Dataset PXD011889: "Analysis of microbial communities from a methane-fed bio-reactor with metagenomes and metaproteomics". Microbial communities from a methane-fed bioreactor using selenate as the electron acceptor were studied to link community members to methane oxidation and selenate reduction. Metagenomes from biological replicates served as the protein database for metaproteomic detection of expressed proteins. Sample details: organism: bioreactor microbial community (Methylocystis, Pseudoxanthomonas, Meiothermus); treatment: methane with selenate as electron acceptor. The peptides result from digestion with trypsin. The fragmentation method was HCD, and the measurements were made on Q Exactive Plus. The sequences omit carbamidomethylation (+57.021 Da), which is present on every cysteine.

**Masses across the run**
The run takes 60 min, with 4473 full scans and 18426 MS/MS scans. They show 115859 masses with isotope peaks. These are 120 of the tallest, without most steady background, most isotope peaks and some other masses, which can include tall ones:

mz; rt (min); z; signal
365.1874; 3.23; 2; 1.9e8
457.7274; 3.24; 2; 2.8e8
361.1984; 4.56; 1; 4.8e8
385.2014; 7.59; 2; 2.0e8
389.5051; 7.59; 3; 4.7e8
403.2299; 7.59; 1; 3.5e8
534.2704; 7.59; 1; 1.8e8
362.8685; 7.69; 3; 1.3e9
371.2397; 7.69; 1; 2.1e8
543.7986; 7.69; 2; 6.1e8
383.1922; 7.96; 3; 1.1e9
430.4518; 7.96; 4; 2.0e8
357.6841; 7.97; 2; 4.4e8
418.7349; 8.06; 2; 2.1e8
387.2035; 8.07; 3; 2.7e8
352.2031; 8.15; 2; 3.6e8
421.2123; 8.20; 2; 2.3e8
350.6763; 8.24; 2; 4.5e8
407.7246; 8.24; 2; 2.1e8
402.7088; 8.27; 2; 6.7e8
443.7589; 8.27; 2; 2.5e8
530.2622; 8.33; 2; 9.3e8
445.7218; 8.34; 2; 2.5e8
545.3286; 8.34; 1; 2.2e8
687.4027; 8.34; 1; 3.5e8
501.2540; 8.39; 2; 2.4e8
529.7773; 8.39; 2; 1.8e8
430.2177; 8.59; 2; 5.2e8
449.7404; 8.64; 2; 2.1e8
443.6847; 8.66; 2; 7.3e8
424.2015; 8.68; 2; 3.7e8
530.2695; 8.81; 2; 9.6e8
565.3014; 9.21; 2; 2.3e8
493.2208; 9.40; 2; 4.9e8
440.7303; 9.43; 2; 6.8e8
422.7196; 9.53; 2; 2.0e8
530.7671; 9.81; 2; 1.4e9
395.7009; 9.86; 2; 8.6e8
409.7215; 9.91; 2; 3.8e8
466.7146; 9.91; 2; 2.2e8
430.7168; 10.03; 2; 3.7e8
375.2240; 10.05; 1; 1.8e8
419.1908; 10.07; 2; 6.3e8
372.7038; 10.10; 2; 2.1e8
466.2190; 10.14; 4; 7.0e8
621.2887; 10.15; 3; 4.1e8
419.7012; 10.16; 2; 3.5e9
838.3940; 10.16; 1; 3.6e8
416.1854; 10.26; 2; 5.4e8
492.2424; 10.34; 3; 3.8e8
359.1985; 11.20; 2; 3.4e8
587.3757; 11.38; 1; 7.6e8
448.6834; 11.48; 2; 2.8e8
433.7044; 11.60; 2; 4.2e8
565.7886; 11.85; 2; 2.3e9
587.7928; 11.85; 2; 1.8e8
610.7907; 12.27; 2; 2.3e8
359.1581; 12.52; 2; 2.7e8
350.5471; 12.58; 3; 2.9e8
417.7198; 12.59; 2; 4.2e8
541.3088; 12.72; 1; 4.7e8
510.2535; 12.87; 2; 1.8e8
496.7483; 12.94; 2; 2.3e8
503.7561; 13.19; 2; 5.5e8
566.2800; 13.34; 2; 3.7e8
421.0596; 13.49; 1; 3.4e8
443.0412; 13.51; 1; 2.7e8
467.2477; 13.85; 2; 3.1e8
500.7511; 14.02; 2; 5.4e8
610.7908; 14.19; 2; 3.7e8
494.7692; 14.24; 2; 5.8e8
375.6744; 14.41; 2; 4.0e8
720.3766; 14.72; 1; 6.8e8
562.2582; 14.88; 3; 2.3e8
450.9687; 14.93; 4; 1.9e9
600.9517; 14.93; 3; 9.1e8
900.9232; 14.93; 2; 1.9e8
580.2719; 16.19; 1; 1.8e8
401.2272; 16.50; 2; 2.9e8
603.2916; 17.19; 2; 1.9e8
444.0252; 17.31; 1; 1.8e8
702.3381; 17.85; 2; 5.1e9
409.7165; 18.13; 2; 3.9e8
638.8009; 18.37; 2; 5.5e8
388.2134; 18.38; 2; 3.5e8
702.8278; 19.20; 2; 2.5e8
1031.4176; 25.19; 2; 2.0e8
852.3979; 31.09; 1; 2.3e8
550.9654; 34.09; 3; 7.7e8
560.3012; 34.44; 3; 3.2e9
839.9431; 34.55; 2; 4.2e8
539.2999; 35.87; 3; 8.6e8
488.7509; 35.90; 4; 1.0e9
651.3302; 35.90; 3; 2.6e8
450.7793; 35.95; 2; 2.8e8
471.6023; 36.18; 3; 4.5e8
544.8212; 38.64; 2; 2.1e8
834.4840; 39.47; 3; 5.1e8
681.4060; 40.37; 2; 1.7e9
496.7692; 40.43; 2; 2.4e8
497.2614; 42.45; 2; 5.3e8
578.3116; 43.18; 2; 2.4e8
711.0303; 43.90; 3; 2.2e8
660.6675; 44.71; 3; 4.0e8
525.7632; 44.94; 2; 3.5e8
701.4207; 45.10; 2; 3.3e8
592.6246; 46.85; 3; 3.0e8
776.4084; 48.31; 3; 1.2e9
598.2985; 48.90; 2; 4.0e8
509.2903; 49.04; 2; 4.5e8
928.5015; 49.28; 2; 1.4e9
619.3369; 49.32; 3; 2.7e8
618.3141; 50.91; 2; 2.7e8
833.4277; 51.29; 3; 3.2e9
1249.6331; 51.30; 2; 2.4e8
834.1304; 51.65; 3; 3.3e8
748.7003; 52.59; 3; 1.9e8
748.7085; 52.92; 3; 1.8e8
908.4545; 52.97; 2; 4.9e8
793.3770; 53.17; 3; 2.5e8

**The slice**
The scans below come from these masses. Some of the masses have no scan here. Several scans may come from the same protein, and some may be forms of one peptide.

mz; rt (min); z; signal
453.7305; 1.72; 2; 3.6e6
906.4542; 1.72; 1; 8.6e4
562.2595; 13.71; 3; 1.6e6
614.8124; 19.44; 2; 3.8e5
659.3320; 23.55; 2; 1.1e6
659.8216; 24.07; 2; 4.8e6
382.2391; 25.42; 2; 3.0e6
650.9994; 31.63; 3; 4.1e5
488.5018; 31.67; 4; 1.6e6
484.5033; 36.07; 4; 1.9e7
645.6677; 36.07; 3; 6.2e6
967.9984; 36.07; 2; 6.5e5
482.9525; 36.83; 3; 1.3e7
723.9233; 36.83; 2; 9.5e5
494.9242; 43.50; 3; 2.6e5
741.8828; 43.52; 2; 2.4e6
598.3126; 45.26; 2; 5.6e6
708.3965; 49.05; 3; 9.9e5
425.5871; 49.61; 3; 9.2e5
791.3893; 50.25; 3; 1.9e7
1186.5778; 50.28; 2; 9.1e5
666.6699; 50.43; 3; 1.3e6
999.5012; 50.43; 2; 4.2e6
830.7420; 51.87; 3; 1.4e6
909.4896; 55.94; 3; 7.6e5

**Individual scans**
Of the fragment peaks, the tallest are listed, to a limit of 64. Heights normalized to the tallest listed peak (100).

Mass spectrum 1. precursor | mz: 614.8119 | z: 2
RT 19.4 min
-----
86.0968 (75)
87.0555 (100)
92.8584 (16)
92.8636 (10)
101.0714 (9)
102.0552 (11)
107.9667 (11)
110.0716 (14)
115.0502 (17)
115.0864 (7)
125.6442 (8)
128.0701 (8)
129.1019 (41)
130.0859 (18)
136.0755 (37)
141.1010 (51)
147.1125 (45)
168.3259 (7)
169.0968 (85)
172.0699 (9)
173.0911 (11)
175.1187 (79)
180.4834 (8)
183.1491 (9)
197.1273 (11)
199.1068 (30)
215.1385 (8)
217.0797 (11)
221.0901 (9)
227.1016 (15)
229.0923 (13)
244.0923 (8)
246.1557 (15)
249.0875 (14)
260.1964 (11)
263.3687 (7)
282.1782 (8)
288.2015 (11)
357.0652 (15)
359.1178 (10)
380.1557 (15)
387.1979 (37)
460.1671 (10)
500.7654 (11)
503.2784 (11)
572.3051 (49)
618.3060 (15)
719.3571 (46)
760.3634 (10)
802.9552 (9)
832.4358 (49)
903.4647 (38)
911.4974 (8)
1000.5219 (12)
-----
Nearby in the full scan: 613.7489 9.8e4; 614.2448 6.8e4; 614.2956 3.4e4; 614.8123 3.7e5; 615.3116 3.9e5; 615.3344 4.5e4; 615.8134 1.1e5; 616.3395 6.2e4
Assignment: GGNPALTDEQVK
Confidence: 0.99
Assignments: 86.0968 [imm. L/I] | 87.0555 [a2] | 101.0714 [imm. Q] | 102.0552 [imm. E] | 115.0502 [b2] | 129.1019 [y1-H2O] | 130.0859 [y1-NH3] | 147.1125 [y1] | 229.0923 [b3] | 282.1782 [int PAL] | 380.1557 [b5-NH3] | 500.7654 [y9(2+)] | 503.2784 [y4] | 618.3060 [y5] | 719.3571 [y6] | 832.4358 [y7] | 903.4647 [y8] | 1000.5219 [y9]

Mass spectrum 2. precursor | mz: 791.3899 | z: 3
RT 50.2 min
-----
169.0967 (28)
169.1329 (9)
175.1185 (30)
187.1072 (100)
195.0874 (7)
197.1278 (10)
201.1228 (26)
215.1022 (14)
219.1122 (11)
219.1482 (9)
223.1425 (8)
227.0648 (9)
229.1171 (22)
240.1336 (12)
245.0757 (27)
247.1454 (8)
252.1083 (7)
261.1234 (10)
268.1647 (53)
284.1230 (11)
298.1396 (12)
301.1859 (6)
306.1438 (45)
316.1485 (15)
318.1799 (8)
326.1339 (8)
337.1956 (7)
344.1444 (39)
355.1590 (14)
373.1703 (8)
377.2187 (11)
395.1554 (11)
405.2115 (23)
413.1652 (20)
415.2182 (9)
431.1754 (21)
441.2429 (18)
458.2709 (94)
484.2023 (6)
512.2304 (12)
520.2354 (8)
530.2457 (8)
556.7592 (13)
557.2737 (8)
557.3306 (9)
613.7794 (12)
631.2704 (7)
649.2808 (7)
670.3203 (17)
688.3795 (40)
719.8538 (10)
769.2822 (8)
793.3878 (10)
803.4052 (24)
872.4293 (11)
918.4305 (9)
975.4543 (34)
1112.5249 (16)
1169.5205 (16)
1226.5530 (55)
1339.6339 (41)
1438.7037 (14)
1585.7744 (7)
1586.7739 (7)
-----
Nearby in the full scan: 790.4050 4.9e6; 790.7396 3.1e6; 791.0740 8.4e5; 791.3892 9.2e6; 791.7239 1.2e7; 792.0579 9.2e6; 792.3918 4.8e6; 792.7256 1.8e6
Assignment: VSVEDVSAFVLGGHGDDMVPSVR
Confidence: 0.99
Assignments: 169.0967 [b2-H2O] | 169.1329 [int VP-CO] | 175.1185 [y1] | 187.1072 [b2] | 195.0874 [int GH] | 197.1278 [int VP] | 201.1228 [int VE-CO] | 215.1022 [int DV] | 219.1122 [int AF] | 219.1482 [int FV-CO] | 227.0648 [int ED-H2O] | 229.1171 [int VE] | 245.0757 [int ED] | 247.1454 [int FV] | 252.1083 [int GGH] | 268.1647 [b3-H2O] | 298.1396 [int SVE-H2O] | 306.1438 [int SAF] | 316.1485 [int SVE] | 318.1799 [int AFV] | 326.1339 [int VED-H2O] | 344.1444 [int VED] | 373.1703 [int DVSA] | 405.2115 [int VSAF] | 415.2182 [b4] | 431.1754 [int SVED] | 441.2429 [y4-NH3] | 458.2709 [y4] | 512.2304 [b5-H2O] | 530.2457 [b5] | 556.7592 [y10(2+)] | 613.7794 [y12(2+)] | 670.3203 [y13(2+)] | 688.3795 [y6] | 719.8538 [y14(2+)] | 793.3878 [y15(2+)] | 803.4052 [y7] | 872.4293 [y17(2+)] | 918.4305 [y8] | 975.4543 [y9] | 1169.5205 [y11] | 1226.5530 [y12] | 1339.6339 [y13] | 1438.7037 [y14] | 1585.7744 [y15] | 1586.7739 [y15 iso1]

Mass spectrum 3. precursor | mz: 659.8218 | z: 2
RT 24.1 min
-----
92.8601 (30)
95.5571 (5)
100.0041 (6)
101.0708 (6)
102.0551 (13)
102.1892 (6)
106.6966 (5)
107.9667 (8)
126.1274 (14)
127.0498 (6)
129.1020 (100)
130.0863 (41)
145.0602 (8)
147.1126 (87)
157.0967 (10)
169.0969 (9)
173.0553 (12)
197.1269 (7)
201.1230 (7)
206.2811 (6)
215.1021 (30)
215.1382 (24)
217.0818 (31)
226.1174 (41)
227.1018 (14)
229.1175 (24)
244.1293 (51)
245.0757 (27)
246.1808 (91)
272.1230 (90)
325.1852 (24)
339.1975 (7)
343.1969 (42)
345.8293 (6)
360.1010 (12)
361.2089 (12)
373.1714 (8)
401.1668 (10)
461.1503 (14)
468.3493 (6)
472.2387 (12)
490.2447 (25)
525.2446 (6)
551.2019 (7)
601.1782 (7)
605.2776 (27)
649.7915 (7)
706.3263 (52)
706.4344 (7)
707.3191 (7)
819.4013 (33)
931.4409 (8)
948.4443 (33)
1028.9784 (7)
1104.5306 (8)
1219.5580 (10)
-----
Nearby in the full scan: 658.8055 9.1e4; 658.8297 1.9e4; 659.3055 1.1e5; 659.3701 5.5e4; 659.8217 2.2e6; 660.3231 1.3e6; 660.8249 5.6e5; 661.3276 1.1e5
Assignment: VN(deam)GVEITDDDLK
Confidence: 0.99
Assignments: 102.0551 [imm. E] | 129.1020 [y1-H2O] | 130.0863 [y1-NH3] | 145.0602 [int N(deam)G-CO] | 147.1126 [y1] | 157.0967 [int GV] | 173.0553 [int N(deam)G] | 197.1269 [int IT-H2O] | 201.1230 [int VE-CO] | 215.1021 [b2] | 215.1382 [int IT] | 217.0818 [int TD] | 229.1175 [int VE] | 244.1293 [a3] | 272.1230 [b3] | 401.1668 [int N(deam)GVE] | 472.2387 [y4-H2O] | 490.2447 [y4] | 605.2776 [y5] | 706.3263 [y6] | 819.4013 [y7] | 931.4409 [y8-NH3] | 948.4443 [y8] | 1104.5306 [y10] | 1219.5580 [y11]

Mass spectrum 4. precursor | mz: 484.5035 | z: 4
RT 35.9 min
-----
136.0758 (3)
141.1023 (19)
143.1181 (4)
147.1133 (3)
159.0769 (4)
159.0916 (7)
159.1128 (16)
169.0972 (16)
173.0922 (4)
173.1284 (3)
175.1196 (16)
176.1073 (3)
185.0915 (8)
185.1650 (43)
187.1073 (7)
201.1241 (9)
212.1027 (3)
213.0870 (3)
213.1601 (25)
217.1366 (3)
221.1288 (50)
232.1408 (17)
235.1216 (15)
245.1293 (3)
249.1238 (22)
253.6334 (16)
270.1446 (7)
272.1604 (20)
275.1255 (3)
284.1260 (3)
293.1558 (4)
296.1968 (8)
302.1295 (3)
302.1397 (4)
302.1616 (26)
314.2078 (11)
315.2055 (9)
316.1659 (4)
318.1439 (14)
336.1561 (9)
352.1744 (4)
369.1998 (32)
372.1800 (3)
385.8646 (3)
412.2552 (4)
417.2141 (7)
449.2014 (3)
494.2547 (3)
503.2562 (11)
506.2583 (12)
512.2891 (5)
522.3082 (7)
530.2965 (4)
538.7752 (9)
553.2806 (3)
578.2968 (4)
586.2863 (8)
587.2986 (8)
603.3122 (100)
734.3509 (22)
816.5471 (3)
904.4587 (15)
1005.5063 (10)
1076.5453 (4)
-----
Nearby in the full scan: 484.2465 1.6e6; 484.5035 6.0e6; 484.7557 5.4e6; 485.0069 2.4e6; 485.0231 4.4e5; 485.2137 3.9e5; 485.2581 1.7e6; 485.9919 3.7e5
Assignment: IVTFSVDPATGLMPHHGR
Confidence: 0.99
Assignments: 141.1023 [int PA-CO] | 159.0769 [int TG] | 159.1128 [int SV-CO] | 169.0972 [int PA] | 173.0922 [int AT] | 173.1284 [int VT-CO] | 175.1196 [y1] | 185.0915 [int DP-CO] | 185.1650 [a2] | 187.1073 [int SV] | 201.1241 [int VT] | 213.0870 [int DP] | 213.1601 [b2] | 221.1288 [int TF-CO] | 232.1408 [y2] | 235.1216 [int PH] | 249.1238 [int TF] | 253.6334 [y4(2+)] | 270.1446 [int PAT] | 272.1604 [int TGL] | 275.1255 [int HH] | 284.1260 [int DPA] | 296.1968 [b3-H2O] | 302.1616 [y5(2+)] | 314.2078 [b3] | 318.1439 [int TFS-H2O] | 336.1561 [int TFS] | 352.1744 [y3-NH3] | 369.1998 [y3] | 372.1800 [int PHH] | 449.2014 [int FSVD] | 494.2547 [y9-H2O(2+)] | 503.2562 [y9(2+)] | 506.2583 [y4] | 530.2965 [b5-H2O] | 538.7752 [y10(2+)] | 578.2968 [y11-H2O(2+)] | 586.2863 [y5-NH3] | 587.2986 [y11(2+)] | 603.3122 [y5] | 734.3509 [y6] | 904.4587 [y8] | 1005.5063 [y9] | 1076.5453 [y10]

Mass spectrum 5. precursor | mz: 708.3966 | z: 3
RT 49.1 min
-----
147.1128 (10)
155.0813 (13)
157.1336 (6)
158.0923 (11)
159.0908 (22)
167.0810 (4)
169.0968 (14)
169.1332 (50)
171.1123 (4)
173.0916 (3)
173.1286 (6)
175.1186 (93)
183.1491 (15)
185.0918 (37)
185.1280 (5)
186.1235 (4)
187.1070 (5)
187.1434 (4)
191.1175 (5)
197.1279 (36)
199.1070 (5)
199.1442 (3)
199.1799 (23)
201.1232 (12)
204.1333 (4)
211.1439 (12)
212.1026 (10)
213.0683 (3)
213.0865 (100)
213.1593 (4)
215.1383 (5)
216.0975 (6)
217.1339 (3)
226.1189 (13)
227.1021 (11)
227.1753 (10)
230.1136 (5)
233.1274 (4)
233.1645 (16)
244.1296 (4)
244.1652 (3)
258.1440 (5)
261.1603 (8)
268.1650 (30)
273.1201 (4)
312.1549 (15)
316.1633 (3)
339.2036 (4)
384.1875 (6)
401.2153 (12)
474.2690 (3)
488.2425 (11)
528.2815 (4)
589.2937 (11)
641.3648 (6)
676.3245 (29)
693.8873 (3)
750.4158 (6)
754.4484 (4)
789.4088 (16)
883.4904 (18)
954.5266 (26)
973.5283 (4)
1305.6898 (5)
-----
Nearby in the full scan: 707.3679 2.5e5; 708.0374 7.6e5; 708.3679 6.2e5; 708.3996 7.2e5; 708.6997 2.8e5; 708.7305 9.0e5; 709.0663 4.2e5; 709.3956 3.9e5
Assignment: RVE(me)ELIEAPVALLSTSPER
Confidence: 0.35
Runners-up: RVEE(me)LIEAPVALLSTSPER, 0.35; R(me)VEELIEAPVALLSTSPER, 0.15
The fragments leave the site open.
Assignments for the leading candidate: 158.0923 [y1-NH3] | 175.1186 [y1] | 191.1175 [b3-H2O(2+)] | 268.1650 [int APV] | 339.2036 [int APVA] | 384.1875 [y3-NH3] | 401.2153 [y3] | 488.2425 [y4] | 528.2815 [b4] | 589.2937 [y5] | 641.3648 [b5] | 676.3245 [y6] | 754.4484 [b6] | 789.4088 [y7] | 883.4904 [b7] | 954.5266 [b8] | 973.5283 [y9]

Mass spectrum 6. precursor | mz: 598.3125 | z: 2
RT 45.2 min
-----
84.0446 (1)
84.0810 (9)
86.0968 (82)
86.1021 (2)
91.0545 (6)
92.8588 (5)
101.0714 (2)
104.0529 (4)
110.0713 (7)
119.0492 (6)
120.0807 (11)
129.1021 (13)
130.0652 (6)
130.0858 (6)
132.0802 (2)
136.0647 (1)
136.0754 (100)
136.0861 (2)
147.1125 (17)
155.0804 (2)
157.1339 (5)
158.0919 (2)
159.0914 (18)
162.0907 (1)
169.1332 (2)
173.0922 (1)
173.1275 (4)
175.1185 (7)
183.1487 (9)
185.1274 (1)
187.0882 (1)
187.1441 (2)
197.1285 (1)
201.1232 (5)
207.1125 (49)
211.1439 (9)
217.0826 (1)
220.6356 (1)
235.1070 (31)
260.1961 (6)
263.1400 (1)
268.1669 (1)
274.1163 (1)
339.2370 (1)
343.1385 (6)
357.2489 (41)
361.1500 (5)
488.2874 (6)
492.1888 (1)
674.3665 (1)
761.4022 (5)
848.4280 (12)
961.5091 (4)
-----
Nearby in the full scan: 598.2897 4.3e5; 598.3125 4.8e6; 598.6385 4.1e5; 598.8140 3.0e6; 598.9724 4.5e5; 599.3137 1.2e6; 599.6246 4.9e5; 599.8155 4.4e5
Assignment: YAISSWMPLK
Confidence: 0.99
Assignments: 84.0810 [imm. K-NH3] | 86.0968 [imm. L/I] | 104.0529 [imm. M] | 129.1021 [y1-H2O] | 130.0858 [y1-NH3] | 136.0754 [imm. Y] | 147.1125 [y1] | 157.1339 [int AI-CO] | 159.0914 [imm. W] | 173.1275 [int IS-CO] | 183.1487 [int PL-CO] | 185.1274 [int AI] | 201.1232 [int IS] | 207.1125 [a2] | 211.1439 [int PL] | 235.1070 [b2] | 260.1961 [y2] | 274.1163 [int SW] | 339.2370 [y3-H2O] | 343.1385 [int SSW-H2O] | 357.2489 [y3] | 361.1500 [int SSW] | 488.2874 [y4] | 492.1888 [int SSWM] | 674.3665 [y5] | 761.4022 [y6] | 848.4280 [y7] | 961.5091 [y8]

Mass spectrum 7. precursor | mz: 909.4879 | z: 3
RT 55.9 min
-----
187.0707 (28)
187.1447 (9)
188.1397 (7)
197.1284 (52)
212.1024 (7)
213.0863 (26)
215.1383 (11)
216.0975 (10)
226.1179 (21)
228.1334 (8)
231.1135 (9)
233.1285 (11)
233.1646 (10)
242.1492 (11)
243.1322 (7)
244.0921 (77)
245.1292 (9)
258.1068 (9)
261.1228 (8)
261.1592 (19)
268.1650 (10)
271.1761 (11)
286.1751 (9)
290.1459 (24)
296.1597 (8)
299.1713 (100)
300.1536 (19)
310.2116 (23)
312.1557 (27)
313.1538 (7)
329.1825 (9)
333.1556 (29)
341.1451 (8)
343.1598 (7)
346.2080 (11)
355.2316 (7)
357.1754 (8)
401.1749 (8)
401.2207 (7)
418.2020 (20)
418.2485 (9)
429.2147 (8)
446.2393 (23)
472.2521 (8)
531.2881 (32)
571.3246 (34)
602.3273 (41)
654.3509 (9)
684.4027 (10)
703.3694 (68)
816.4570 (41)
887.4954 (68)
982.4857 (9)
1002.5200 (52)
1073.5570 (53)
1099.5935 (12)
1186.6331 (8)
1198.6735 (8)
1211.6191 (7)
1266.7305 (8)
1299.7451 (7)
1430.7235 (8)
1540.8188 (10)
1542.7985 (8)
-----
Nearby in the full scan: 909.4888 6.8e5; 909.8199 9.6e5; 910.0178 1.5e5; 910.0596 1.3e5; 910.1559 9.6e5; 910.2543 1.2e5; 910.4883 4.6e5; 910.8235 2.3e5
Assignment: LGQFLATRPDVVGGEIADALTALQDR
Confidence: 0.99
Assignments: 187.0707 [int GE] | 187.1447 [int LT-CO] | 197.1284 [int LT-H2O] | 213.0863 [int PD] | 215.1383 [int LT] | 216.0975 [int QD-CO] | 233.1646 [int FL-CO] | 242.1492 [int LQ] | 243.1322 [int EI] | 244.0921 [int QD] | 258.1068 [int ADA] | 261.1592 [int FL] | 268.1650 [int LAT-H2O] | 271.1761 [a3] | 286.1751 [int LAT] | 290.1459 [y2] | 299.1713 [b3] | 300.1536 [int GEI] | 312.1557 [int PDV] | 333.1556 [int GQF] | 343.1598 [int VGGE] | 357.1754 [int LQD] | 401.1749 [y3-NH3] | 418.2020 [y3] | 429.2147 [b4-NH3] | 446.2393 [b4] | 531.2881 [y4] | 602.3273 [y5] | 703.3694 [y6] | 816.4570 [y7] | 887.4954 [b8] | 1002.5200 [y9] | 1073.5570 [y10] | 1099.5935 [b10] | 1186.6331 [y11] | 1198.6735 [b11] | 1540.8188 [b15]

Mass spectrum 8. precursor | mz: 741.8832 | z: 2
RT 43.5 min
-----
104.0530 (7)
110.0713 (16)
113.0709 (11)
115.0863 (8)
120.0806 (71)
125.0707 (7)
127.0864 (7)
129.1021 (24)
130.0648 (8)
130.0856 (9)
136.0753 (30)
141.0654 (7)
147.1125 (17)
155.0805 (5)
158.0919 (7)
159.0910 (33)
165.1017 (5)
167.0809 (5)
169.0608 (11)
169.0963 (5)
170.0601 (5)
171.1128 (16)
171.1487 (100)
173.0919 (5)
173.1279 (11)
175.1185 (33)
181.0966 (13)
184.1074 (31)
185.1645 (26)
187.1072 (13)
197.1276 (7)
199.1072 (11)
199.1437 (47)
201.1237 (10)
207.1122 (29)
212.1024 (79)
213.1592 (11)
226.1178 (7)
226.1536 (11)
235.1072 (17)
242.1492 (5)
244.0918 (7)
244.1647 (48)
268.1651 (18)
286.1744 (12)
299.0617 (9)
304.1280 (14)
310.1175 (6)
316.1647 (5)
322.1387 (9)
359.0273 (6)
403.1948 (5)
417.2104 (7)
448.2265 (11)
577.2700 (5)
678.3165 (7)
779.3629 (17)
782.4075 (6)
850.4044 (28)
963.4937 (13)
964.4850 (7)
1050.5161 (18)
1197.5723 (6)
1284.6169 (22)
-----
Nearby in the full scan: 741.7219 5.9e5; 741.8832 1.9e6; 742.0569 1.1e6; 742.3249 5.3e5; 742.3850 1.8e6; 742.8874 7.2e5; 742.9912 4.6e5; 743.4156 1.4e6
Assignment: VVSFSLATTESWR
Confidence: 0.99
Assignments: 120.0806 [imm. F] | 155.0805 [int AT-H2O] | 158.0919 [y1-NH3] | 159.0910 [imm. W] | 169.0963 [int VS-H2O] | 171.1487 [a2] | 173.0919 [int AT] | 173.1279 [int SL-CO] | 175.1185 [y1] | 187.1072 [int VS] | 199.1437 [b2] | 201.1237 [int SL] | 207.1122 [int SF-CO] | 235.1072 [int SF] | 268.1651 [b3-H2O] | 286.1744 [b3] | 304.1280 [int SFS-H2O] | 322.1387 [int SFS] | 448.2265 [y3] | 577.2700 [y4] | 678.3165 [y5] | 779.3629 [y6] | 850.4044 [y7] | 963.4937 [y8] | 1050.5161 [y9] | 1197.5723 [y10] | 1284.6169 [y11]

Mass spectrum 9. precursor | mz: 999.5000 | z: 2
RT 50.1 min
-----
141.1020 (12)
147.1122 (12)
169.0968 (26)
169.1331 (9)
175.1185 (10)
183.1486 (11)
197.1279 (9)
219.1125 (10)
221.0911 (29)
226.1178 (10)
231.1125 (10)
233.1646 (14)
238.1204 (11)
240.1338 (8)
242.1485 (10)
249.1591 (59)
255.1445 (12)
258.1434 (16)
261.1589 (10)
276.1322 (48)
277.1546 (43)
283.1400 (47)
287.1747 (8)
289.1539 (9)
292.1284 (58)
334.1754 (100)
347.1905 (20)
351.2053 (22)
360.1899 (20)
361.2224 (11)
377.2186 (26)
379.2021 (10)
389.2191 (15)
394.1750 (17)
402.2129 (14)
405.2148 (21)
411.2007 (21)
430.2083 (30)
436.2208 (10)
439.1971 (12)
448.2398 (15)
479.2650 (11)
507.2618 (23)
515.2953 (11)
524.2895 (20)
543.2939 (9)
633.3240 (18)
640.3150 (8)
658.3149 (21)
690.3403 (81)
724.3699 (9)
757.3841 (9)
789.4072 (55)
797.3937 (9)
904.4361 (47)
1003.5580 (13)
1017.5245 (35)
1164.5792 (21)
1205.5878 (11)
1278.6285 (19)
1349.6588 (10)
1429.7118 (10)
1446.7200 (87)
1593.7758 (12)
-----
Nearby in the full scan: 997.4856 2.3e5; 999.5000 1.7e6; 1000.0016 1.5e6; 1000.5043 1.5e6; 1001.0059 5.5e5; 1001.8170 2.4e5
Assignment: LYGAFPANFLDVGGGATAEK
Confidence: 0.99
Assignments: 141.1020 [int PA-CO] | 147.1122 [y1] | 169.0968 [int PA] | 219.1125 [int AF] | 221.0911 [int YG] | 233.1646 [int FL-CO] | 249.1591 [a2] | 258.1434 [y2-H2O] | 261.1589 [int FL] | 276.1322 [int GAF] | 277.1546 [b2] | 283.1400 [int PAN] | 292.1284 [int YGA] | 334.1754 [b3] | 347.1905 [y3] | 377.2186 [a4] | 405.2148 [b4] | 430.2083 [int FPAN] | 439.1971 [int YGAF] | 448.2398 [y4] | 543.2939 [int PANFL] | 633.3240 [y7] | 658.3149 [int PANFLD] | 690.3403 [y8] | 789.4072 [y9] | 797.3937 [y16(2+)] | 904.4361 [y10] | 1017.5245 [y11] | 1164.5792 [y12] | 1278.6285 [y13] | 1349.6588 [y14] | 1446.7200 [y15] | 1593.7758 [y16]

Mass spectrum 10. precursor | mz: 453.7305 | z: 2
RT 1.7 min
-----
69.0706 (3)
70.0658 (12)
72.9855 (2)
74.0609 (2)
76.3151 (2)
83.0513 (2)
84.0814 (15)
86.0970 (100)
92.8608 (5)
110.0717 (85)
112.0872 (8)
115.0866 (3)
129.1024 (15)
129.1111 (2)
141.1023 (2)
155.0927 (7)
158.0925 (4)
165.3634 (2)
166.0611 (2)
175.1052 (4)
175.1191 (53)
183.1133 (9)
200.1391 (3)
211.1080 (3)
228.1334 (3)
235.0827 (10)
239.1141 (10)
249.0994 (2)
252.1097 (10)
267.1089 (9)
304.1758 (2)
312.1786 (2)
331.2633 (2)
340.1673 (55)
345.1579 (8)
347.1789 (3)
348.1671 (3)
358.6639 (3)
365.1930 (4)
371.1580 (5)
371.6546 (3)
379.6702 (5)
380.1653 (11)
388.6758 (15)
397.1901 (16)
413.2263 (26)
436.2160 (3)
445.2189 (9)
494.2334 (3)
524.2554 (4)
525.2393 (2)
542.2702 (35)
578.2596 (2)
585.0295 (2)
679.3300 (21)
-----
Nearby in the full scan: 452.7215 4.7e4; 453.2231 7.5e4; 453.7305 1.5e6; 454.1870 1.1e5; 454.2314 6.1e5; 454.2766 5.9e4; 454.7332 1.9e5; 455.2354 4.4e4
Assignment: INHETHR
Confidence: 0.99
Assignments: 74.0609 [imm. T] | 86.0970 [imm. L/I] | 110.0717 [imm. H] | 112.0872 [imm. R-NH3] | 158.0925 [y1-NH3] | 175.1191 [y1] | 200.1391 [a2] | 211.1080 [b2-NH3] | 228.1334 [b2] | 239.1141 [int TH] | 249.0994 [int HE-H2O] | 252.1097 [int NH] | 267.1089 [int HE] | 312.1786 [y2] | 340.1673 [y5(2+)] | 347.1789 [b3-H2O] | 348.1671 [b3-NH3] | 365.1930 [b3] | 388.6758 [y6-NH3(2+)] | 397.1901 [y6(2+)] | 413.2263 [y3] | 445.2189 [prec-NH3(2+)] | 494.2334 [b4] | 524.2554 [y4-H2O] | 525.2393 [y4-NH3] | 542.2702 [y4] | 578.2596 [b5-NH3] | 679.3300 [y5]

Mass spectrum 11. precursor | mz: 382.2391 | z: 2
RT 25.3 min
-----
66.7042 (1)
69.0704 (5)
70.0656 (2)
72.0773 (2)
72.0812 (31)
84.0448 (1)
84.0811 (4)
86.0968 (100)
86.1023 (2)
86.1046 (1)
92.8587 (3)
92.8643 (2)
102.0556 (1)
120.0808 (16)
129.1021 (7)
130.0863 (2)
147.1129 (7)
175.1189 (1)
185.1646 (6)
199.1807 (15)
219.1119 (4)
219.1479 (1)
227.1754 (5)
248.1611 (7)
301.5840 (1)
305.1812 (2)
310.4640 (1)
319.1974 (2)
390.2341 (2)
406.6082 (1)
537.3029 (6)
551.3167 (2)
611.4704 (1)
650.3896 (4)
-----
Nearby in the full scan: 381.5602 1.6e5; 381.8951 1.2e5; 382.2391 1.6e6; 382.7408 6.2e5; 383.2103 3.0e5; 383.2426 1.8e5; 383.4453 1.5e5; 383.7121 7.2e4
Assignment: ILFAATK
Confidence: 0.99
Assignments: 84.0811 [imm. K-NH3] | 86.0968 [imm. L/I] | 120.0808 [imm. F] | 129.1021 [y1-H2O] | 130.0863 [y1-NH3] | 147.1129 [y1] | 199.1807 [a2] | 219.1119 [int FA] | 227.1754 [b2] | 248.1611 [y2] | 319.1974 [y3] | 390.2341 [y4] | 537.3029 [y5] | 650.3896 [y6]

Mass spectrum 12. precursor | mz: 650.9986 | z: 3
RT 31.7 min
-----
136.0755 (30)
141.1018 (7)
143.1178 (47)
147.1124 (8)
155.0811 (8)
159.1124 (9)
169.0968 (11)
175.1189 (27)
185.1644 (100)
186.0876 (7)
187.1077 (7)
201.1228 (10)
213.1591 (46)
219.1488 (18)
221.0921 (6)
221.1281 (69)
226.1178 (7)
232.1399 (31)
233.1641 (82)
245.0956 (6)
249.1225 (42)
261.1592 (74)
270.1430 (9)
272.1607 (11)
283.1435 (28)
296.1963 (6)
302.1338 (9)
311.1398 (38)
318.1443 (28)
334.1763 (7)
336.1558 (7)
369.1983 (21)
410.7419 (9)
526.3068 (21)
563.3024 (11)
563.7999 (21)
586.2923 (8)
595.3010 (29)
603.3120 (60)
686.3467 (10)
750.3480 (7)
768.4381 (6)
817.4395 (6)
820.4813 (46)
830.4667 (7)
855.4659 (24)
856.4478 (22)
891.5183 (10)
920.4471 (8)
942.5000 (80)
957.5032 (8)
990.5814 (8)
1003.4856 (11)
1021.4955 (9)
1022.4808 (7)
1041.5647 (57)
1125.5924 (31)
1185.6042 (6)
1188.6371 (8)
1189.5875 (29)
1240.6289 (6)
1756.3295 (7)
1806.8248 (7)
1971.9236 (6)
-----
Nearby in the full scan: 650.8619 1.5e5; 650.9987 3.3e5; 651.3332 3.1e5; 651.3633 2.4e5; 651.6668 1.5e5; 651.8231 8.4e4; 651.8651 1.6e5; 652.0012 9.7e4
Compared with scan 4, this peptide measures about 15.99 Da heavier. Recurring here: that scan's b2, y1, y2, y3 and y5. Moved by the same mass, divided by the ion's charge: scan 4's y6 to 750.3480, y8 to 920.4471, y9 to 1021.4955, y11(2+) to 595.3010.
Assignment: IVTFSVDPATGLM(ox)PHHGR
Confidence: 0.99
Assignments: 175.1189 [y1] | 185.1644 [a2] | 213.1591 [b2] | 232.1399 [y2] | 270.1430 [int PAT] | 272.1607 [int TGL] | 296.1963 [b3-H2O] | 302.1338 [int SVD] | 318.1443 [int TFS-H2O] | 334.1763 [int FSV] | 336.1558 [int TFS] | 369.1983 [y3] | 563.3024 [y11-CH4SO(2+)] | 595.3010 [y11(2+)] | 603.3120 [y5] | 686.3467 [y6-CH4SO] | 750.3480 [y6] | 856.4478 [y8-CH4SO] | 920.4471 [y8] | 957.5032 [y9-CH4SO] | 1003.4856 [y9-H2O] | 1021.4955 [y9] | 1125.5924 [y11-CH4SO] | 1189.5875 [y11]

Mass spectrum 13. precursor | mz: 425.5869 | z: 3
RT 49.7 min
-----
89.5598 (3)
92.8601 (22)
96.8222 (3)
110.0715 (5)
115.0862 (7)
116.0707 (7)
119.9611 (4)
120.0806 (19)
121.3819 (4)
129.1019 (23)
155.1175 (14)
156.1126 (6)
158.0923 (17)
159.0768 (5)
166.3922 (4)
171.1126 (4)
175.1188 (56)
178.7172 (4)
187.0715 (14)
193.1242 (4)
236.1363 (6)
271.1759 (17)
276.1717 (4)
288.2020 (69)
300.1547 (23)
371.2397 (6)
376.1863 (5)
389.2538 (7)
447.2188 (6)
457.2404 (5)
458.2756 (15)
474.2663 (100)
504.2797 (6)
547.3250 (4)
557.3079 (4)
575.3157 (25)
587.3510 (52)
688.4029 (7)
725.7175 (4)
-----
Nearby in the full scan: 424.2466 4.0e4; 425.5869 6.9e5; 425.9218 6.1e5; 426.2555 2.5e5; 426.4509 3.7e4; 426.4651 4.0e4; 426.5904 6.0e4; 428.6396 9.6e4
Assignment: KFLDAILGELR
Confidence: 0.99
Assignments: 120.0806 [imm. F] | 158.0923 [y1-NH3] | 159.0768 [int DA-CO] | 171.1126 [int LG] | 175.1188 [y1] | 187.0715 [int DA] | 271.1759 [y2-NH3] | 276.1717 [b2] | 288.2020 [y2] | 300.1547 [int LDA] | 371.2397 [b3-H2O] | 376.1863 [int FLD] | 389.2538 [b3] | 457.2404 [y4-NH3] | 474.2663 [y4] | 504.2797 [b4] | 547.3250 [a5] | 557.3079 [b5-H2O] | 575.3157 [b5] | 587.3510 [y5] | 688.4029 [b6]

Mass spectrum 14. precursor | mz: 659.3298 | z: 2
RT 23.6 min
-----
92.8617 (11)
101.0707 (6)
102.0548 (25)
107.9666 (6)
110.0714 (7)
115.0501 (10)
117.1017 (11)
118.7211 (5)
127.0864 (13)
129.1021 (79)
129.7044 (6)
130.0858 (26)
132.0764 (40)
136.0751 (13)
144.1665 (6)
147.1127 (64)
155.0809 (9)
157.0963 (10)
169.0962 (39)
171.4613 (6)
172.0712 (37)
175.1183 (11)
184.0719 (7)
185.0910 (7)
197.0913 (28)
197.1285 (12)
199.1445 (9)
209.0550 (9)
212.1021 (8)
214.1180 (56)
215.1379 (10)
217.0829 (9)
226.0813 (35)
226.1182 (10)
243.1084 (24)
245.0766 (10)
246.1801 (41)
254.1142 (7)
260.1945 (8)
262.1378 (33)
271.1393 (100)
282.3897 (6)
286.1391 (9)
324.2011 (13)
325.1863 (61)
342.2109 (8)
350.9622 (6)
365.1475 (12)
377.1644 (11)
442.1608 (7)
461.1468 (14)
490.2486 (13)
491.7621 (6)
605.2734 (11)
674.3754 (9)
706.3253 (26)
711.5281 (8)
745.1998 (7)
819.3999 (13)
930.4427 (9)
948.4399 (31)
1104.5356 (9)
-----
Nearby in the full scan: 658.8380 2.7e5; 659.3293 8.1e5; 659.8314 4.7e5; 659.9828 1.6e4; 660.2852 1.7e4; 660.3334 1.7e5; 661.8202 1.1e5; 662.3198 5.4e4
Compared with scan 3, this peptide measures about 0.98 Da lighter. Recurring here: that scan's y1, y4, y5, y6, y7, y8 and y10. Shifted by that mass: scan 3's b2 to 214.1180, b3 to 271.1393.
Assignment: VNGVEITDDDLK
Confidence: 0.99
Assignments: 102.0548 [imm. E] | 129.1021 [y1-H2O] | 130.0858 [y1-NH3] | 147.1127 [y1] | 197.0913 [b2-NH3] | 214.1180 [b2] | 254.1142 [b3-NH3] | 260.1945 [y2] | 271.1393 [b3] | 286.1391 [int GVE] | 490.2486 [y4] | 605.2734 [y5] | 706.3253 [y6] | 819.3999 [y7] | 930.4427 [y8-H2O] | 948.4399 [y8] | 1104.5356 [y10]

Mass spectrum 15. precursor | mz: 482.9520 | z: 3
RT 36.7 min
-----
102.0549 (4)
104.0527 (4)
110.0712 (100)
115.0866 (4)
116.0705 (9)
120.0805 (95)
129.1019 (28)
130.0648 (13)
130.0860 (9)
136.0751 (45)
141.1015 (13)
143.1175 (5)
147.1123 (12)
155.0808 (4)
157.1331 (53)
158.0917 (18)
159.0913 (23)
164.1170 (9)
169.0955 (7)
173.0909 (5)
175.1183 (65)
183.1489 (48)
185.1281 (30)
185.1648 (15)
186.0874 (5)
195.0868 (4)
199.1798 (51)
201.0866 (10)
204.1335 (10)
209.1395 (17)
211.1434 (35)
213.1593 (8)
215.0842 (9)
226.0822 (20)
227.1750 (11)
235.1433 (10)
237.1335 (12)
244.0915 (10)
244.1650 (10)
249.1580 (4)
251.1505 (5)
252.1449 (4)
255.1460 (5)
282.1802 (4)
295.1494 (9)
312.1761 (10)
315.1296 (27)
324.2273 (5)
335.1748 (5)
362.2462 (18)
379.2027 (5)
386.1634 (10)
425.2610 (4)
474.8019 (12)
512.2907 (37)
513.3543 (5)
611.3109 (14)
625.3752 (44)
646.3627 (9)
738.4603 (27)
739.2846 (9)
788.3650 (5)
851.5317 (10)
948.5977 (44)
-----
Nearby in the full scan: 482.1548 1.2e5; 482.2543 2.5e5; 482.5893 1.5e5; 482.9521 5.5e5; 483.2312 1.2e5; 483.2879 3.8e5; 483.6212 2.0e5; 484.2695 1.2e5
Assignment: IAENAPLILSLHR
Confidence: 0.99
Assignments: 102.0549 [imm. E] | 110.0712 [imm. H] | 157.1331 [a2] | 158.0917 [y1-NH3] | 175.1183 [y1] | 185.1281 [b2] | 282.1802 [int APL] | 295.1494 [y2-NH3] | 312.1761 [y2] | 315.1296 [int AEN] | 324.2273 [int PLI] | 386.1634 [int AENA] | 425.2610 [y3] | 474.8019 [y8(2+)] | 512.2907 [y4] | 625.3752 [y5] | 738.4603 [y6] | 948.5977 [y8]

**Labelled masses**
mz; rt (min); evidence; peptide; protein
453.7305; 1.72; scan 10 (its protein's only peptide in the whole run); INHETHR; 30S ribosomal protein S1 (A0A3G8M774) (rests on one peptide)
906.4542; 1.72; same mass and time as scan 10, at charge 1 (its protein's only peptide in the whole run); INHETHR; 30S ribosomal protein S1 (A0A3G8M774) (rests on one peptide)
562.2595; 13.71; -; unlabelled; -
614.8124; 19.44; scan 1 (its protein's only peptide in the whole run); GGNPALTDEQVK; Cytochrome c5 family protein (A0A7G6UJN8) (rests on one peptide)
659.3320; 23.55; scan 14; VNGVEITDDDLK; Parvulin-like PPIase (A0A9W6GSB2)
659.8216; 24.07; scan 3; VN(deam)GVEITDDDLK; Parvulin-like PPIase (A0A9W6GSB2)
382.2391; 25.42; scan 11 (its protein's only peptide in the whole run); ILFAATK; Amino acid regulated cytosolic protein (A0A9W6LR42) (rests on one peptide)
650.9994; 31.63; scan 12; IVTFSVDPATGLM(ox)PHHGR; Succinate--CoA ligase [ADP-forming] subunit beta (A0A9W6GSV9)
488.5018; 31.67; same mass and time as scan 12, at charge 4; IVTFSVDPATGLM(ox)PHHGR; Succinate--CoA ligase [ADP-forming] subunit beta (A0A9W6GSV9)
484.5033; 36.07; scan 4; IVTFSVDPATGLMPHHGR; Succinate--CoA ligase [ADP-forming] subunit beta (A0A9W6GSV9)
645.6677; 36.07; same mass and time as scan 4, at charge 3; IVTFSVDPATGLMPHHGR; Succinate--CoA ligase [ADP-forming] subunit beta (A0A9W6GSV9)
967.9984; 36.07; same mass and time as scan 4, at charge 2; IVTFSVDPATGLMPHHGR; Succinate--CoA ligase [ADP-forming] subunit beta (A0A9W6GSV9)
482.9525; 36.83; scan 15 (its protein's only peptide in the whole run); IAENAPLILSLHR; purA (rests on one peptide)
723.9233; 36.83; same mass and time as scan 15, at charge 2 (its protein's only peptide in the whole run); IAENAPLILSLHR; purA (rests on one peptide)
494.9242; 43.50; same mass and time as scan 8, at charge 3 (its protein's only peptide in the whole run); VVSFSLATTESWR; Single-stranded DNA-binding protein (A0A9W6LSP8) (rests on one peptide)
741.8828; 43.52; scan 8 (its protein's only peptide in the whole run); VVSFSLATTESWR; Single-stranded DNA-binding protein (A0A9W6LSP8) (rests on one peptide)
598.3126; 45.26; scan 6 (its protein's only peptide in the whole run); YAISSWMPLK; DUF1254 domain-containing protein (A0A9W6LTI7) (rests on one peptide)
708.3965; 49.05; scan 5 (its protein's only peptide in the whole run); RVE(me)ELIEAPVALLSTSPER (site uncertain); purA (rests on one peptide)
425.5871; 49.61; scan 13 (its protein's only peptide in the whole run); KFLDAILGELR; Rrf2 family transcriptional regulator (A0A3G8M5C9) (rests on one peptide)
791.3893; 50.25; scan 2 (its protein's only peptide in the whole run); VSVEDVSAFVLGGHGDDMVPSVR; mdh (rests on one peptide)
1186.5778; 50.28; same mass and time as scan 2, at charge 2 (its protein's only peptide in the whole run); VSVEDVSAFVLGGHGDDMVPSVR; mdh (rests on one peptide)
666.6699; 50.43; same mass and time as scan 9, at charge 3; LYGAFPANFLDVGGGATAEK; Succinate--CoA ligase [ADP-forming] subunit beta (A0A9W6GSV9)
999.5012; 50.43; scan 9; LYGAFPANFLDVGGGATAEK; Succinate--CoA ligase [ADP-forming] subunit beta (A0A9W6GSV9)
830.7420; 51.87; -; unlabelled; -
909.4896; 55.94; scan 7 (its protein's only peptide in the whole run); LGQFLATRPDVVGGEIADALTALQDR; aarF (rests on one peptide)

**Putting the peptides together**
- Scans 4, 9 and 12: 2 peptides of Succinate--CoA ligase [ADP-forming] subunit beta (sucC_1, A0A9W6GSV9, Methylocystis echinoides). These scans cover residues 154-171 and 288-307 of its 396 residues.
- Scans 5 and 15: 2 peptides of Adenylosuccinate synthetase (purA, A0ABX6EM86, Methylocystis rosea). These scans cover residues 100-112 and 400-418 of its 430 residues.